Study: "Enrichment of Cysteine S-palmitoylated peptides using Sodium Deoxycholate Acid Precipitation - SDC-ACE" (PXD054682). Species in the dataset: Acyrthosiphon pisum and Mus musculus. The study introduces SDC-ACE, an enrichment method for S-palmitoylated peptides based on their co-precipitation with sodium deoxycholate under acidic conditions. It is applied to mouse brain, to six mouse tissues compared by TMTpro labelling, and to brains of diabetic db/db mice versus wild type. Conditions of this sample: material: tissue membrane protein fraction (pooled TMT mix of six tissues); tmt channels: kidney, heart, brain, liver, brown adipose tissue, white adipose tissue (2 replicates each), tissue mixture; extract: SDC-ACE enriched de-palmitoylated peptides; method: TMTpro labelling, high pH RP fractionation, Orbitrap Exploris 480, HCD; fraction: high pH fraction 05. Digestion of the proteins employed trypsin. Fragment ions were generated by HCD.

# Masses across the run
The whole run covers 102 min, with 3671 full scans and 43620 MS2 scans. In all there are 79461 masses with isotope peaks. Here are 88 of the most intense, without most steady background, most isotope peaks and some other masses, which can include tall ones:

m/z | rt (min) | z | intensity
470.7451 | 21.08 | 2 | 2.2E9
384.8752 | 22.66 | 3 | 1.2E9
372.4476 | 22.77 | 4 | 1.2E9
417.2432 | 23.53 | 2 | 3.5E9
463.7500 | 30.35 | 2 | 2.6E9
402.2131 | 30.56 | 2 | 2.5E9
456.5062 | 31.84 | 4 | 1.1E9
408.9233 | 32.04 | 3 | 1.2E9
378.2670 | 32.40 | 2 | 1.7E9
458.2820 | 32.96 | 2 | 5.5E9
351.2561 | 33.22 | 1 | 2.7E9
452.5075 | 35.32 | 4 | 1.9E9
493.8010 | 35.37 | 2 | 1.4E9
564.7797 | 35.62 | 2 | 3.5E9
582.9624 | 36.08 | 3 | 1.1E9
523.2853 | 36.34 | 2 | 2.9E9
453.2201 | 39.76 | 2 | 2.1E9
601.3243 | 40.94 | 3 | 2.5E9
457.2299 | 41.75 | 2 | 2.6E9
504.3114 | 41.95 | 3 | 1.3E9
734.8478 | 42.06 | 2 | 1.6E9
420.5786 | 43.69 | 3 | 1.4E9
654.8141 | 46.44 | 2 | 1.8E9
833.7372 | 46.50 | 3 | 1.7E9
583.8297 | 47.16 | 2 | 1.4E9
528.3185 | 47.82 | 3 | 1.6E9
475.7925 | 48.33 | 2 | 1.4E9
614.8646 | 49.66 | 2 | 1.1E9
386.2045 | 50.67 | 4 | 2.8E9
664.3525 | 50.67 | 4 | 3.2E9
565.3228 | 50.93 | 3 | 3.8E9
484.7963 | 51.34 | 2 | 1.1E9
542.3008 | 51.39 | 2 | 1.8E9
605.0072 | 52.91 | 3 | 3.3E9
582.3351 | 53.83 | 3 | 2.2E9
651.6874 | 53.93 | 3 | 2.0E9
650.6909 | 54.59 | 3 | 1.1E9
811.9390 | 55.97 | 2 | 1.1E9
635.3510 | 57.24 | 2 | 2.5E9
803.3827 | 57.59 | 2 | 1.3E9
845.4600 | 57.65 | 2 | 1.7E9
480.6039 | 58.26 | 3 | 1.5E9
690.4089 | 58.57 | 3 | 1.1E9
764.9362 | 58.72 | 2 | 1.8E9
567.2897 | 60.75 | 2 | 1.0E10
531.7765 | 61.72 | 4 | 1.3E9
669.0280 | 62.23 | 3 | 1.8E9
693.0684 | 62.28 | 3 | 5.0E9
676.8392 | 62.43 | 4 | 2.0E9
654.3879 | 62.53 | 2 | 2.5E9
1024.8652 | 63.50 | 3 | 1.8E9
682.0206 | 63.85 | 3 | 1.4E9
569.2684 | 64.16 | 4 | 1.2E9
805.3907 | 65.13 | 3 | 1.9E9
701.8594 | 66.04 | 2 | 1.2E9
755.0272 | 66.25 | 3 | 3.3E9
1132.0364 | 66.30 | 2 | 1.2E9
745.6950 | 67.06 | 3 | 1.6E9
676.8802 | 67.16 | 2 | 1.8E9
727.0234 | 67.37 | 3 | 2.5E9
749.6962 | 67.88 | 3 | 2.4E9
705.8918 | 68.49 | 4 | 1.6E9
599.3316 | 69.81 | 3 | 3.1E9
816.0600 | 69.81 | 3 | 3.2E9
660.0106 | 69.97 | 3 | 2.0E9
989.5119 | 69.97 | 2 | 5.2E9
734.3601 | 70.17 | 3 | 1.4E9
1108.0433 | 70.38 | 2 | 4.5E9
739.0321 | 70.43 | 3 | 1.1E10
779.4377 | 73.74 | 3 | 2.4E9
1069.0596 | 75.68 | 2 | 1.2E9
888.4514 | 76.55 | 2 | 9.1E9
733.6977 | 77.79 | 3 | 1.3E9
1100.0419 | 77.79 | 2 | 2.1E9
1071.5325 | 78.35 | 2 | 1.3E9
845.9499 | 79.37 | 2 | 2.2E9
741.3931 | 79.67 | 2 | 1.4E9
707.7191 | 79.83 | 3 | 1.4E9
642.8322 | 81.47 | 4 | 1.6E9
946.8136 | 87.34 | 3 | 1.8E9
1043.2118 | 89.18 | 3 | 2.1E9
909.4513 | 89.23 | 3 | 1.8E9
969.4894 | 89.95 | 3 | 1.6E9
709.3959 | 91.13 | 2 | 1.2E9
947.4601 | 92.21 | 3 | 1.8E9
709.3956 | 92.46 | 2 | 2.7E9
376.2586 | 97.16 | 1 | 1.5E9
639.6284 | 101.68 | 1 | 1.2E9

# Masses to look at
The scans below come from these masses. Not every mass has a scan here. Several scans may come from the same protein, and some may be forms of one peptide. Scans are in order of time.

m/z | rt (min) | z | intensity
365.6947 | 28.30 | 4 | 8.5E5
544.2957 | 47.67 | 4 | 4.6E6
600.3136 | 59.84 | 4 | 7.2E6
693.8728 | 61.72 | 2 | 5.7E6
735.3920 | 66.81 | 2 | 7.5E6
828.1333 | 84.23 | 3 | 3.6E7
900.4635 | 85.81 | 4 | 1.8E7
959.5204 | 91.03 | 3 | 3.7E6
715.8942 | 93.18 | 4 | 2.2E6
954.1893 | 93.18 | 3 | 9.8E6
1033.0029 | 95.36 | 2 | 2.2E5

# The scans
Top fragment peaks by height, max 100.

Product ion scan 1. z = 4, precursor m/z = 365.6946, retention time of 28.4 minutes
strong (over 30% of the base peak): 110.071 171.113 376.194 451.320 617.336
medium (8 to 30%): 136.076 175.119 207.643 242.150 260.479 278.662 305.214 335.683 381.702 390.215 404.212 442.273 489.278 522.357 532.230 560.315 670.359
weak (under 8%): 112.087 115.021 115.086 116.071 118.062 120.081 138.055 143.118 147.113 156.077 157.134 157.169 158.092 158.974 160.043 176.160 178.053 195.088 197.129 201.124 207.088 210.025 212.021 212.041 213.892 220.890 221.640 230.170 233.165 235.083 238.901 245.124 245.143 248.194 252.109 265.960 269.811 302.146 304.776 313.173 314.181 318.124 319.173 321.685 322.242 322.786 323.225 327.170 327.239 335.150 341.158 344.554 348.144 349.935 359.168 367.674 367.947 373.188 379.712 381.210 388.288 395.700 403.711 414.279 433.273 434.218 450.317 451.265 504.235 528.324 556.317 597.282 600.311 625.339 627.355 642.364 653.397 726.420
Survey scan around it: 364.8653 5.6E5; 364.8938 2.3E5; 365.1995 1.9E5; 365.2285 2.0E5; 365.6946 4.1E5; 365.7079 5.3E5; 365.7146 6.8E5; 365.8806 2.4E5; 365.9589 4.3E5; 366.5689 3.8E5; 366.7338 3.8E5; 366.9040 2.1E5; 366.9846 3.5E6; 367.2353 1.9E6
Annotation: 175.12 y1 | 335.15 y2 | 434.22 y3 | 597.28 y4 | 367.67 y5 2+ | 433.27 b1 | 627.36 b3 | 314.18 b3 2+ | 726.42 b4 | 158.09 y1-NH3 | 318.12 y2-NH3 | 110.07 immonium H | 112.09 immonium R-NH3 | 136.08 immonium Y | 305.21 tag ion
Proposed sequence: [TMTpro]-QHGVHYVC[Carbamidomethyl]R
Confidence: 0.99
Alternative assignments: none found

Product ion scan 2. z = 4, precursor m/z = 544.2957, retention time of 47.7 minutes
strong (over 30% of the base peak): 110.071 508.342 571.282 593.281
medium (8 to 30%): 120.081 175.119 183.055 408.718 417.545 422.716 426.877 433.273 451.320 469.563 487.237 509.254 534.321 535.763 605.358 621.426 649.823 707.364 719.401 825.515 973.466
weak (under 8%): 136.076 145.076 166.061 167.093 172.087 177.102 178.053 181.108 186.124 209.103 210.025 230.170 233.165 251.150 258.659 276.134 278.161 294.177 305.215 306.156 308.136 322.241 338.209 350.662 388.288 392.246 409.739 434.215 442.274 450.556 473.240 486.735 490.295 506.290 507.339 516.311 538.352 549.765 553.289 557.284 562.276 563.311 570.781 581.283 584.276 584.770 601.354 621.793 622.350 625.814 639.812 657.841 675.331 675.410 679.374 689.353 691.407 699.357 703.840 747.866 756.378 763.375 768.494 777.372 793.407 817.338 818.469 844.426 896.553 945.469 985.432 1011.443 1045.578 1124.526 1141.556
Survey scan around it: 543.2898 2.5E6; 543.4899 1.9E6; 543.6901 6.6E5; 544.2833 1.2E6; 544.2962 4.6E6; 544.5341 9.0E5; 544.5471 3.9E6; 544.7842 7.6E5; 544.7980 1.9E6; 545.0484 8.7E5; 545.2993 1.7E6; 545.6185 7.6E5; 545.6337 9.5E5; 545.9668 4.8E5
Annotation: 451.32 y1 | 508.34 y2 | 621.43 y3 | 768.49 y4 | 825.52 y5 | 896.55 y6 | 601.35 y9 2+ | 392.25 b1 | 506.29 b3 | 563.31 b4 | 707.36 b6 | 844.43 b7 | 422.72 b7 2+ | 973.47 b8 | 487.24 b8 2+ | 535.76 b9 2+ | 1141.56 b10 | 571.28 b10 2+ | 639.81 b11 2+ | 426.88 b11 3+ | 675.33 b12 2+ | 450.56 b12 3+ | 703.84 b13 2+ | 469.56 b13 3+ | 777.37 b14 2+ | 689.35 b6-H2O | 562.28 b10-H2O 2+ | 679.37 a6 | 945.47 a8 | 181.11 AH-CO internal | 209.10 AH internal | 276.13 AGF internal | 306.16 PAH internal | 434.22 PAHAG internal | 581.28 PAHAGF internal | 110.07 immonium H | 120.08 immonium F | 305.22 tag ion
Proposed sequence: [TMTpro]-SGGGSGHEPAHAGFIGK[TMTpro]
Confidence: 0.99
Alternative assignments: none found

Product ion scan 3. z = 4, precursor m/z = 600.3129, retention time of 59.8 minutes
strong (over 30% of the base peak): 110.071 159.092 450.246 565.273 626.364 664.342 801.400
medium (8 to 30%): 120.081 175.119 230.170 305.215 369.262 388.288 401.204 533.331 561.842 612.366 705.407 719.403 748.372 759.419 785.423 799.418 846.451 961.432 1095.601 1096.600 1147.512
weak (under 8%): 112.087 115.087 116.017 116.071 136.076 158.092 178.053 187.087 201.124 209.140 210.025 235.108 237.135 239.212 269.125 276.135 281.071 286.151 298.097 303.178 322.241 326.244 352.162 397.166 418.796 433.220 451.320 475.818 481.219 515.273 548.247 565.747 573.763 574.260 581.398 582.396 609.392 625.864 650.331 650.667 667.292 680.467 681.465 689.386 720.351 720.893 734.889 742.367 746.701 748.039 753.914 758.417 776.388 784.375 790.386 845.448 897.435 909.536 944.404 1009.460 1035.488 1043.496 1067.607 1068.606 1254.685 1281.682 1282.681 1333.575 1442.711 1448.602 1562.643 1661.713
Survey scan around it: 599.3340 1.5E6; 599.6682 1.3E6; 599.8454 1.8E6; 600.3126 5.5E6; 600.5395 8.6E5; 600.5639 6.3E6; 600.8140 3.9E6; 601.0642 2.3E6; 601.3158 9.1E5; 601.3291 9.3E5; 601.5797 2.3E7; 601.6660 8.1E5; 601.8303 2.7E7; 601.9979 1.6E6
Annotation: 175.12 y1 | 303.18 y2 | 450.25 y3 | 565.27 y4 | 664.34 y5 | 801.40 y6 | 401.20 y6 2+ | 961.43 y7 | 481.22 y7 2+ | 1147.51 y8 | 574.26 y8 2+ | 1333.58 y10 | 667.29 y10 2+ | 1448.60 y11 | 1562.64 y12 | 1661.71 y13 | 369.26 b1 2+ | 418.80 b2 2+ | 475.82 b3 2+ | 533.33 b4 2+ | 561.84 b5 2+ | 626.36 b6 2+ | 719.40 b7 2+ | 799.42 b8 2+ | 650.33 b11 3+ | 158.09 y1-NH3 | 286.15 y2-NH3 | 433.22 y3-NH3 | 548.25 y4-NH3 | 784.38 y6-NH3 | 944.40 y7-NH3 | 565.75 y8-NH3 2+ | 209.14 HV-CO internal | 237.14 HV internal | 276.14 FQ internal | 298.10 C[Carbamidomethyl]H internal | 352.16 HVD internal | 397.17 C[Carbamidomethyl]HV internal | 110.07 immonium H | 112.09 immonium R-NH3 | 120.08 immonium F | 159.09 immonium W | 305.22 tag ion | 650.67 b11 3+ isotope
Proposed sequence: [TMTpro]-K[TMTpro]VNDGEWC[Carbamidomethyl]HVDFQR
Confidence: 0.99
Alternative assignments: none found

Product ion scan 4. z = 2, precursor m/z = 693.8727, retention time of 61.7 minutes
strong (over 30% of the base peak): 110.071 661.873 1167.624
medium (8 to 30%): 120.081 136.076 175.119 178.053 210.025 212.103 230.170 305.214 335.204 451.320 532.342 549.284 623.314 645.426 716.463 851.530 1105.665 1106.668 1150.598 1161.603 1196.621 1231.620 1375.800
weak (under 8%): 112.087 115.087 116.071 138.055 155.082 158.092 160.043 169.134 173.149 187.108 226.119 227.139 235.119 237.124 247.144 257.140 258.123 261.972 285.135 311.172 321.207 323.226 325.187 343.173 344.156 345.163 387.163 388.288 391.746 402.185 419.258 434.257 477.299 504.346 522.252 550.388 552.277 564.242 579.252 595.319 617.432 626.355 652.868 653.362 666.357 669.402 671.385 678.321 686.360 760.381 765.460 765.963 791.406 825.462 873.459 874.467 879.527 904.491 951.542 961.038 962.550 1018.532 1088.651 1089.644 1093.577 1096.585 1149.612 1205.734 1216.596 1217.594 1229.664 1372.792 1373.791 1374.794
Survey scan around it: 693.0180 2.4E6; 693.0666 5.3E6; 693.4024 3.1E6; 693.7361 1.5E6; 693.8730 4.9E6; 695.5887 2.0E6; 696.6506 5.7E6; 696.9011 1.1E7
Annotation: 175.12 y1 | 419.26 b1 | 532.34 b2 | 645.43 b3 | 716.46 b4 | 879.53 b5 | 158.09 y1-NH3 | 343.17 y3-H2O | 344.16 y3-NH3 | 678.32 y6-CH4SO | 791.41 y7-CH4SO | 904.49 y8-CH4SO | 504.35 a2 | 617.43 a3 | 851.53 a5 | 661.87 prec-CH4SO 2+ | 112.09 immonium R-NH3 | 136.08 immonium Y | 305.21 tag ion
Proposed sequence: [TMTpro]-NLLAYM[Oxidation]GER
Confidence: 0.90
Alternative assignments: none found

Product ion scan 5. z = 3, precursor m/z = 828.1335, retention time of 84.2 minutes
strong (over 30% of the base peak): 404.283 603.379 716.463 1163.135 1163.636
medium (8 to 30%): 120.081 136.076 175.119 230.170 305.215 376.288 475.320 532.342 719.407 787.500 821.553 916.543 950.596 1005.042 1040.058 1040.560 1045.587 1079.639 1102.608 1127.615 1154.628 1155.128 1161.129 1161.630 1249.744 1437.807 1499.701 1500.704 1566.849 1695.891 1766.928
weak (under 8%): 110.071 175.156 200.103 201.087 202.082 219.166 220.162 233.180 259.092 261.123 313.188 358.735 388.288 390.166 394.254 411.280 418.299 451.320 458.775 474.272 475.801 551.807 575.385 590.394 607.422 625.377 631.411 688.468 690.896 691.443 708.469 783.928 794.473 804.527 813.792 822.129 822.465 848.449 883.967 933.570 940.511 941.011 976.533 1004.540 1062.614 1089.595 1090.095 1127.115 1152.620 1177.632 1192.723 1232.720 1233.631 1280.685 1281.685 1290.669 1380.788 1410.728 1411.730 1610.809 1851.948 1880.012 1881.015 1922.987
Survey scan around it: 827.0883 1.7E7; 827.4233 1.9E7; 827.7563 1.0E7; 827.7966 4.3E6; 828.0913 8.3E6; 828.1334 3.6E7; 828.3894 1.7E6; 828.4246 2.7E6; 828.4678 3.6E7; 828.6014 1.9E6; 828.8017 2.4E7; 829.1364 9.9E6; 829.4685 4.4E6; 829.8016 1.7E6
Annotation: 175.12 y1 | 607.42 y2 | 708.47 y3 | 821.55 y4 | 411.28 y4 2+ | 950.60 y5 | 475.80 y5 2+ | 1079.64 y6 | 1192.72 y7 | 1249.74 y8 | 625.38 y8 2+ | 1380.79 y9 | 690.90 y9 2+ | 1437.81 y10 | 719.41 y10 2+ | 1566.85 y11 | 783.93 y11 2+ | 1695.89 y12 | 848.45 y12 2+ | 1766.93 y13 | 883.97 y13 2+ | 1880.01 y14 | 940.51 y14 2+ | 1004.54 y16 2+ | 1040.06 y17 2+ | 404.28 b1 | 475.32 b2 | 532.34 b3 | 603.38 b4 | 716.46 b5 | 787.50 b6 | 916.54 b7 | 1045.59 b8 | 1102.61 b9 | 1290.67 b11 | 590.39 y2-NH3 | 691.44 y3-NH3 | 804.53 y4-NH3 | 933.57 y5-NH3 | 1062.61 y6-NH3 | 1232.72 y8-NH3 | 376.29 a1 | 575.39 a4 | 688.47 a5 | 822.13 prec-H2O 3+ | 822.47 prec-NH3 3+ | 200.10 AGA internal | 201.09 AE internal | 259.09 EE internal | 313.19 AGAL internal | 305.22 tag ion | 941.01 y14 2+ isotope | 1005.04 y16 2+ isotope | 1040.56 y17 2+ isotope | 1881.02 y14 isotope
Proposed sequence: [TMTpro]-VAGALAEEGMGLEEITK[TMTpro]R
Confidence: 0.99
Alternative assignments: none found

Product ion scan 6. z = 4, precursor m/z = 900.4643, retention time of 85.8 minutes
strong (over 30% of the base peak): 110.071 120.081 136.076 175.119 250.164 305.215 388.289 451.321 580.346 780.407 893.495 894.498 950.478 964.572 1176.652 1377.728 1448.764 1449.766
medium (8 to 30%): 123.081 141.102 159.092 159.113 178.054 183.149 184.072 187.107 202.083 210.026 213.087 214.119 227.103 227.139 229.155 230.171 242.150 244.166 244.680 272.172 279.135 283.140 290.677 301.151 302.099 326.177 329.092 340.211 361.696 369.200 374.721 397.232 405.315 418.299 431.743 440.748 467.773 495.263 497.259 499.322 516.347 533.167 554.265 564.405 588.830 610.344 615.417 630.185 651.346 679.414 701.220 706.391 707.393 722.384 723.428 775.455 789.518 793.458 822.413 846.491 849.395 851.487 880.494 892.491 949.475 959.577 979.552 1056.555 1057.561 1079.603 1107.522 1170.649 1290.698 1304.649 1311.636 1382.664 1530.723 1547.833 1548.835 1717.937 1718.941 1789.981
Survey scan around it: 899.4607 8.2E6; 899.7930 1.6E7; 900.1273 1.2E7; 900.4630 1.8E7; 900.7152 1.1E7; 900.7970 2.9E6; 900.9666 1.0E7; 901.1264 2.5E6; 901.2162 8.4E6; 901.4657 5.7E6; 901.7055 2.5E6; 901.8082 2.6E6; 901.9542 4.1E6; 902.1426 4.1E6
Annotation: 175.12 y1 | 369.20 y3 | 497.26 y4 | 610.34 y5 | 723.43 y6 | 851.49 y7 | 964.57 y8 | 1079.60 y9 | 1176.65 y10 | 588.83 y10 2+ | 1290.70 y11 | 1377.73 y12 | 1448.76 y13 | 1547.83 y14 | 1717.94 y16 | 580.35 b2 | 290.68 b2 2+ | 679.41 b3 | 340.21 b3 2+ | 793.46 b4 | 397.23 b4 2+ | 880.49 b5 | 440.75 b5 2+ | 979.55 b6 | 849.40 b13 2+ | 516.35 b2-CH4SO | 615.42 b3-CH4SO | 775.46 b4-H2O | 431.74 b5-H2O 2+ | 405.32 a1 | 242.15 LAG internal | 283.14 VNS-H2O internal | 301.15 VNS internal | 302.10 ADD internal | 110.07 immonium H | 305.22 tag ion | 1449.77 y13 isotope | 1548.84 y14 isotope | 1718.94 y16 isotope
Proposed sequence: K[TMTpro]M[Oxidation]VNSVEGC[Carbamidomethyl]ADDALAGLVASNPDLQLLQGHR
Confidence: 0.70
Alternative assignments: [TMTpro]-KM[Oxidation]VNSVEGC[Carbamidomethyl]ADDALAGLVASNPDLQLLQGHR - 0.30

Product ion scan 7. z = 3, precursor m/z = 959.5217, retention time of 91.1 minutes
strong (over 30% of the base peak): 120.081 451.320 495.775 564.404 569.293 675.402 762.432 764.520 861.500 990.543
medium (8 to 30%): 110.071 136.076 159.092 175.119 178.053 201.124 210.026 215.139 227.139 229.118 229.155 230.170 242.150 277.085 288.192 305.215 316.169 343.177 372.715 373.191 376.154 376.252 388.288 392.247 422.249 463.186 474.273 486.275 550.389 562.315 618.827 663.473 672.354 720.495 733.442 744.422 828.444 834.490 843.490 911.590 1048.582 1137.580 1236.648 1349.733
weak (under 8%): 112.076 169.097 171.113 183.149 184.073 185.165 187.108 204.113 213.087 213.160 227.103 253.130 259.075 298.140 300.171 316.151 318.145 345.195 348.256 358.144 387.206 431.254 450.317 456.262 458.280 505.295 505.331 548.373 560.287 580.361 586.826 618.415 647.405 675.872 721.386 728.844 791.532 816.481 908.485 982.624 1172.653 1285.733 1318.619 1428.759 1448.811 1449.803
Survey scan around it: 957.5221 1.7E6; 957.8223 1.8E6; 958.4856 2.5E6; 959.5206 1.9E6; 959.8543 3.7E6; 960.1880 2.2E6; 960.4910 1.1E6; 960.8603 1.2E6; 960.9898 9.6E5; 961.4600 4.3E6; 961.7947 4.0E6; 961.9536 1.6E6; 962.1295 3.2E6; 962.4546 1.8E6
Annotation: 451.32 y1 | 564.40 y2 | 663.47 y3 | 764.52 y4 | 911.59 y5 | 982.62 y6 | 1428.76 y10 | 376.25 b1 | 505.30 b2 | 562.32 b3 | 675.40 b4 | 762.43 b5 | 861.50 b6 | 990.54 b7 | 1137.58 b8 | 1236.65 b9 | 1349.73 b10 | 1448.81 b11 | 744.42 b5-H2O | 843.49 b6-H2O | 1172.65 b9-CH4SO | 1285.73 b10-CH4SO | 348.26 a1 | 647.41 a4 | 169.10 SV-H2O internal | 171.11 GI internal | 185.17 VI-CO internal | 187.11 SV internal | 201.12 IS internal | 213.16 VI internal | 229.12 VE internal | 259.08 EM[Oxidation]-H2O internal | 277.09 EM[Oxidation] internal | 298.14 SVE-H2O internal | 316.15 SVE internal | 358.14 VEM[Oxidation]-H2O internal | 376.15 VEM[Oxidation] internal | 463.19 SVEM[Oxidation] internal | 120.08 immonium F | 305.22 tag ion | 1449.80 b11 isotope
Proposed sequence: [TMTpro]-AEGISVEM[Oxidation]VIVEDDSAFTVLK[TMTpro]
Confidence: 0.99
Alternative assignments: none found

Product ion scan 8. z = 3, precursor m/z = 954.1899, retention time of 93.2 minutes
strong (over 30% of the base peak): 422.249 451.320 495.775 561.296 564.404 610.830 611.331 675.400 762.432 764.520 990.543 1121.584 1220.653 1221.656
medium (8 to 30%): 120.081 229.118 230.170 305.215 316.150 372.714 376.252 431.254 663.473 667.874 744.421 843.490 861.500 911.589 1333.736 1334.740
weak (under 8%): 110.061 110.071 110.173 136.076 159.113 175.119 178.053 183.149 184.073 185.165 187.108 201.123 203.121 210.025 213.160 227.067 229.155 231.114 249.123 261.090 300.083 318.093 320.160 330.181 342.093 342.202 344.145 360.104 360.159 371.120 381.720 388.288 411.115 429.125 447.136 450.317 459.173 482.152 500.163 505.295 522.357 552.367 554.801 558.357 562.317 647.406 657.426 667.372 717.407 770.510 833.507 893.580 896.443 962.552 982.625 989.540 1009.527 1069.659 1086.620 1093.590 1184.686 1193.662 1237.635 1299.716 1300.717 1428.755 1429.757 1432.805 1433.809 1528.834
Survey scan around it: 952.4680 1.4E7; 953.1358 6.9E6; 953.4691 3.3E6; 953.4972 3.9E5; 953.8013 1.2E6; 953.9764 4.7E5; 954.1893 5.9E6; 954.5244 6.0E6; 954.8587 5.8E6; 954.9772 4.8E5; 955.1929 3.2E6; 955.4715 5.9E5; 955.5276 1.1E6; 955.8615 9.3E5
Compared with scan 7, this peptide measures about 16.00 Da lighter. The peaks in common include scan 7's b7, y1, y2, y3, y4, y5, y6 and y10. Moved by the same mass: that scan's b8 to 1121.58, b9 to 1220.65, b10 to 1333.74, b11 to 1432.81.
Annotation: 451.32 y1 | 564.40 y2 | 663.47 y3 | 764.52 y4 | 911.59 y5 | 982.63 y6 | 1069.66 y7 | 1184.69 y8 | 1299.72 y9 | 1428.76 y10 | 1093.59 y17 2+ | 376.25 b1 | 505.30 b2 | 562.32 b3 | 675.40 b4 | 762.43 b5 | 861.50 b6 | 990.54 b7 | 1121.58 b8 | 1220.65 b9 | 1333.74 b10 | 1432.81 b11 | 893.58 y5-H2O | 744.42 b5-H2O | 843.49 b6-H2O | 647.41 a4 | 833.51 a6 | 962.55 a7 | 159.11 SV-CO internal | 185.17 VI-CO internal | 187.11 SV internal | 201.12 IS internal | 213.16 VI internal | 229.12 VE internal | 231.11 FT-H2O internal | 249.12 FT internal | 261.09 EM internal | 300.08 DDS-H2O internal | 316.15 SVE internal | 318.09 DDS internal | 320.16 AFT internal | 342.09 EDD-H2O internal | 342.20 IVE internal | 344.15 VED internal | 360.10 EDD internal | 360.16 VEM internal | 447.14 EDDS internal | 459.17 VEDD internal | 120.08 immonium F | 305.22 tag ion | 1221.66 b9 isotope | 1300.72 y9 isotope | 1334.74 b10 isotope | 1429.76 y10 isotope | 1433.81 b11 isotope
Proposed sequence: [TMTpro]-AEGISVEMVIVEDDSAFTVLK[TMTpro]
Confidence: 0.99
Alternative assignments: none found

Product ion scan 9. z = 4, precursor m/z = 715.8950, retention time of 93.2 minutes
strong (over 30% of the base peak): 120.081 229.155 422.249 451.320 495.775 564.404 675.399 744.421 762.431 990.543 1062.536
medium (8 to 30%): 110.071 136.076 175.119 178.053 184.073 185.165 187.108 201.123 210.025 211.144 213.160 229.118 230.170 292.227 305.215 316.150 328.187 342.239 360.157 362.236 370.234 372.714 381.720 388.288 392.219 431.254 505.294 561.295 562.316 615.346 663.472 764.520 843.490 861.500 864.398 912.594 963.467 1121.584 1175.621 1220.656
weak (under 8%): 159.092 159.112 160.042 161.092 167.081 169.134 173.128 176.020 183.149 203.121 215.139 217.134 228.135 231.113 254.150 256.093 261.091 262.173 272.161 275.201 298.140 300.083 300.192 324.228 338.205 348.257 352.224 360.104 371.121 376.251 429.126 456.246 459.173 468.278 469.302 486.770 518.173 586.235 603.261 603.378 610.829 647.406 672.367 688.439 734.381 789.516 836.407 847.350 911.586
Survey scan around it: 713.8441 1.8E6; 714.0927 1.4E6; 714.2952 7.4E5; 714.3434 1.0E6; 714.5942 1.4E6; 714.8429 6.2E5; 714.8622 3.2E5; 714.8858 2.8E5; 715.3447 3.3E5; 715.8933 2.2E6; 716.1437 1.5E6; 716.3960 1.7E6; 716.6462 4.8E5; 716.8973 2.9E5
Same neutral mass as scan 8, in a different charge state and at about the same time. Recurring here: that scan's b7, b8, b9, y1, y2, y3, y4 and y5.
Annotation: 451.32 y1 | 564.40 y2 | 663.47 y3 | 764.52 y4 | 911.59 y5 | 376.25 b1 | 505.29 b2 | 562.32 b3 | 675.40 b4 | 762.43 b5 | 861.50 b6 | 990.54 b7 | 1121.58 b8 | 1220.66 b9 | 744.42 b5-H2O | 843.49 b6-H2O | 348.26 a1 | 647.41 a4 | 159.11 SV-CO internal | 173.13 IS-CO internal | 185.17 VI-CO internal | 187.11 SV internal | 201.12 IS internal | 213.16 VI internal | 229.12 VE internal | 261.09 EM internal | 298.14 SVE-H2O internal | 300.19 ISV internal | 316.15 SVE internal | 360.10 EDD internal | 360.16 VEM internal | 459.17 VEDD internal | 120.08 immonium F | 305.22 tag ion | 912.59 y5 isotope
Proposed sequence: [TMTpro]-AEGISVEMVIVEDDSAFTVLK[TMTpro]
Confidence: 0.99
Alternative assignments: none found

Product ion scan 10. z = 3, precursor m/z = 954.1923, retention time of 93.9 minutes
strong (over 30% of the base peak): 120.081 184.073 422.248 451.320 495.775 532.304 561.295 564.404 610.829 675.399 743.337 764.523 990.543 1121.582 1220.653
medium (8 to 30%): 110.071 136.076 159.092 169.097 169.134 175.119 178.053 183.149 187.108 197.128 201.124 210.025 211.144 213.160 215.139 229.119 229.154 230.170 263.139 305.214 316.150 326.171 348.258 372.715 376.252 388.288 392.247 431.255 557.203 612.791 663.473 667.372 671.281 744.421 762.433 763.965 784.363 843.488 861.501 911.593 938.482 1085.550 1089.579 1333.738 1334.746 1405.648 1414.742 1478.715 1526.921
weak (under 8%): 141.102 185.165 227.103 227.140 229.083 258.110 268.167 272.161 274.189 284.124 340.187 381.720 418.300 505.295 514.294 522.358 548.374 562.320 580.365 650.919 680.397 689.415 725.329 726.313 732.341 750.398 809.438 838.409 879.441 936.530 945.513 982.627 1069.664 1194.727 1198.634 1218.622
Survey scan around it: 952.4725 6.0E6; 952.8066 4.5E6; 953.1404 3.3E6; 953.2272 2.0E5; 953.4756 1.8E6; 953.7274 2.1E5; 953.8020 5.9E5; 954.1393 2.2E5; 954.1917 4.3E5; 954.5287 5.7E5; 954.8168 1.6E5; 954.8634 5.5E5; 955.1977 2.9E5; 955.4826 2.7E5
The same neutral mass as scan 9, at another charge. The peaks in common include scan 9's b7, b8, b9, y1, y2, y3, y4 and y5.
Annotation: 451.32 y1 | 564.40 y2 | 663.47 y3 | 764.52 y4 | 911.59 y5 | 982.63 y6 | 1069.66 y7 | 376.25 b1 | 505.30 b2 | 562.32 b3 | 675.40 b4 | 762.43 b5 | 861.50 b6 | 990.54 b7 | 1121.58 b8 | 1220.65 b9 | 1333.74 b10 | 744.42 b5-H2O | 843.49 b6-H2O | 348.26 a1 | 316.15 SVE internal | 120.08 immonium F | 305.21 tag ion | 1334.75 b10 isotope
Proposed sequence: [TMTpro]-AEGISVEMVIVEDDSAFTVLK[TMTpro]
Confidence: 0.99
Alternative assignments: none found

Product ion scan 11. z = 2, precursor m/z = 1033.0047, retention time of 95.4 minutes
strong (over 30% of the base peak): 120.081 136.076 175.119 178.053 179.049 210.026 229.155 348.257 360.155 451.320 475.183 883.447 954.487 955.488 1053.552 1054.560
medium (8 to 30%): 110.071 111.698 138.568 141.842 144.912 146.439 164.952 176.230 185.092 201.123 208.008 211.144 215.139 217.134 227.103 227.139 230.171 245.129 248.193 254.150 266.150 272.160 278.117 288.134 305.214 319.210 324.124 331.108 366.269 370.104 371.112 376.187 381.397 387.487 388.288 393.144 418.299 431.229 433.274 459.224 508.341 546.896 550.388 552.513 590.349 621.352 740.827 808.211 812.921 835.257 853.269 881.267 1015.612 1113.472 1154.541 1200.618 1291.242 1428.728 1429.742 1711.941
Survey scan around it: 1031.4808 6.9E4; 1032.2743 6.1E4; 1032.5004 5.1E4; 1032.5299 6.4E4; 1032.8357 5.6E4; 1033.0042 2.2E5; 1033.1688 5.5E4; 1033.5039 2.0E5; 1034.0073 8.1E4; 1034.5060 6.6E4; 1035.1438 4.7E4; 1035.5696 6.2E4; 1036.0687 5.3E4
Annotation: 179.05 y1 | 278.12 y2 | 393.14 y3 | 433.27 b1 | 621.35 b3 | 883.45 b5 | 954.49 b6 | 1053.55 b7 | 1200.62 b8 | 1428.73 b10 | 360.16 DPF internal | 376.19 FLD internal | 459.22 PFDV internal | 475.18 DPFD internal | 120.08 immonium F | 305.21 tag ion | 955.49 b6 isotope | 1054.56 b7 isotope | 1429.74 b10 isotope
Proposed sequence: [TMTpro]-QTSFDAVFLDPFDVC[Carbamidomethyl]
Confidence: 0.99
Alternative assignments: none found

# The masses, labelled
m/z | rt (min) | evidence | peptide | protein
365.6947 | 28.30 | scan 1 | [TMTpro]-QHGVHYVC[Carbamidomethyl]R | Tapbp
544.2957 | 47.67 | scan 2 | [TMTpro]-SGGGSGHEPAHAGFIGK[TMTpro] | Tkfc
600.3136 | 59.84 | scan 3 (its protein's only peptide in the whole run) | [TMTpro]-K[TMTpro]VNDGEWC[Carbamidomethyl]HVDFQR | Nrxn2 (rests on one peptide)
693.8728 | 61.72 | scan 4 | [TMTpro]-NLLAYM[Oxidation]GER | Ugt1a7
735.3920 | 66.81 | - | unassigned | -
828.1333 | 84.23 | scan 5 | [TMTpro]-VAGALAEEGMGLEEITK[TMTpro]R | Tkfc
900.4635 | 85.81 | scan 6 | K[TMTpro]M[Oxidation]VNSVEGC[Carbamidomethyl]ADDALAGLVASNPDLQLLQGHR (site uncertain) | Tkfc
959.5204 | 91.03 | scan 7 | [TMTpro]-AEGISVEM[Oxidation]VIVEDDSAFTVLK[TMTpro] | Tkfc
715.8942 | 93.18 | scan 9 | [TMTpro]-AEGISVEMVIVEDDSAFTVLK[TMTpro] | Tkfc
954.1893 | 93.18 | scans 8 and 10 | [TMTpro]-AEGISVEMVIVEDDSAFTVLK[TMTpro] | Tkfc
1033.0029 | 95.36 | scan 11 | [TMTpro]-QTSFDAVFLDPFDVC[Carbamidomethyl] | Ugt1a7

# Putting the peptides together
- Scans 2, 5, 6, 7, 8, 9 and 10: 4 peptides of Triokinase/FMN cyclase (Tkfc, Q8VC30). These scans cover residues 5-35, 53-69, 127-147 and 163-180 of its 578 residues.
- Scans 4 and 11: 2 peptides of UDP-glucuronosyltransferase 1A7 (Ugt1a7, Q6ZQM8). These scans cover residues 140-154 and 210-218 of its 531 residues.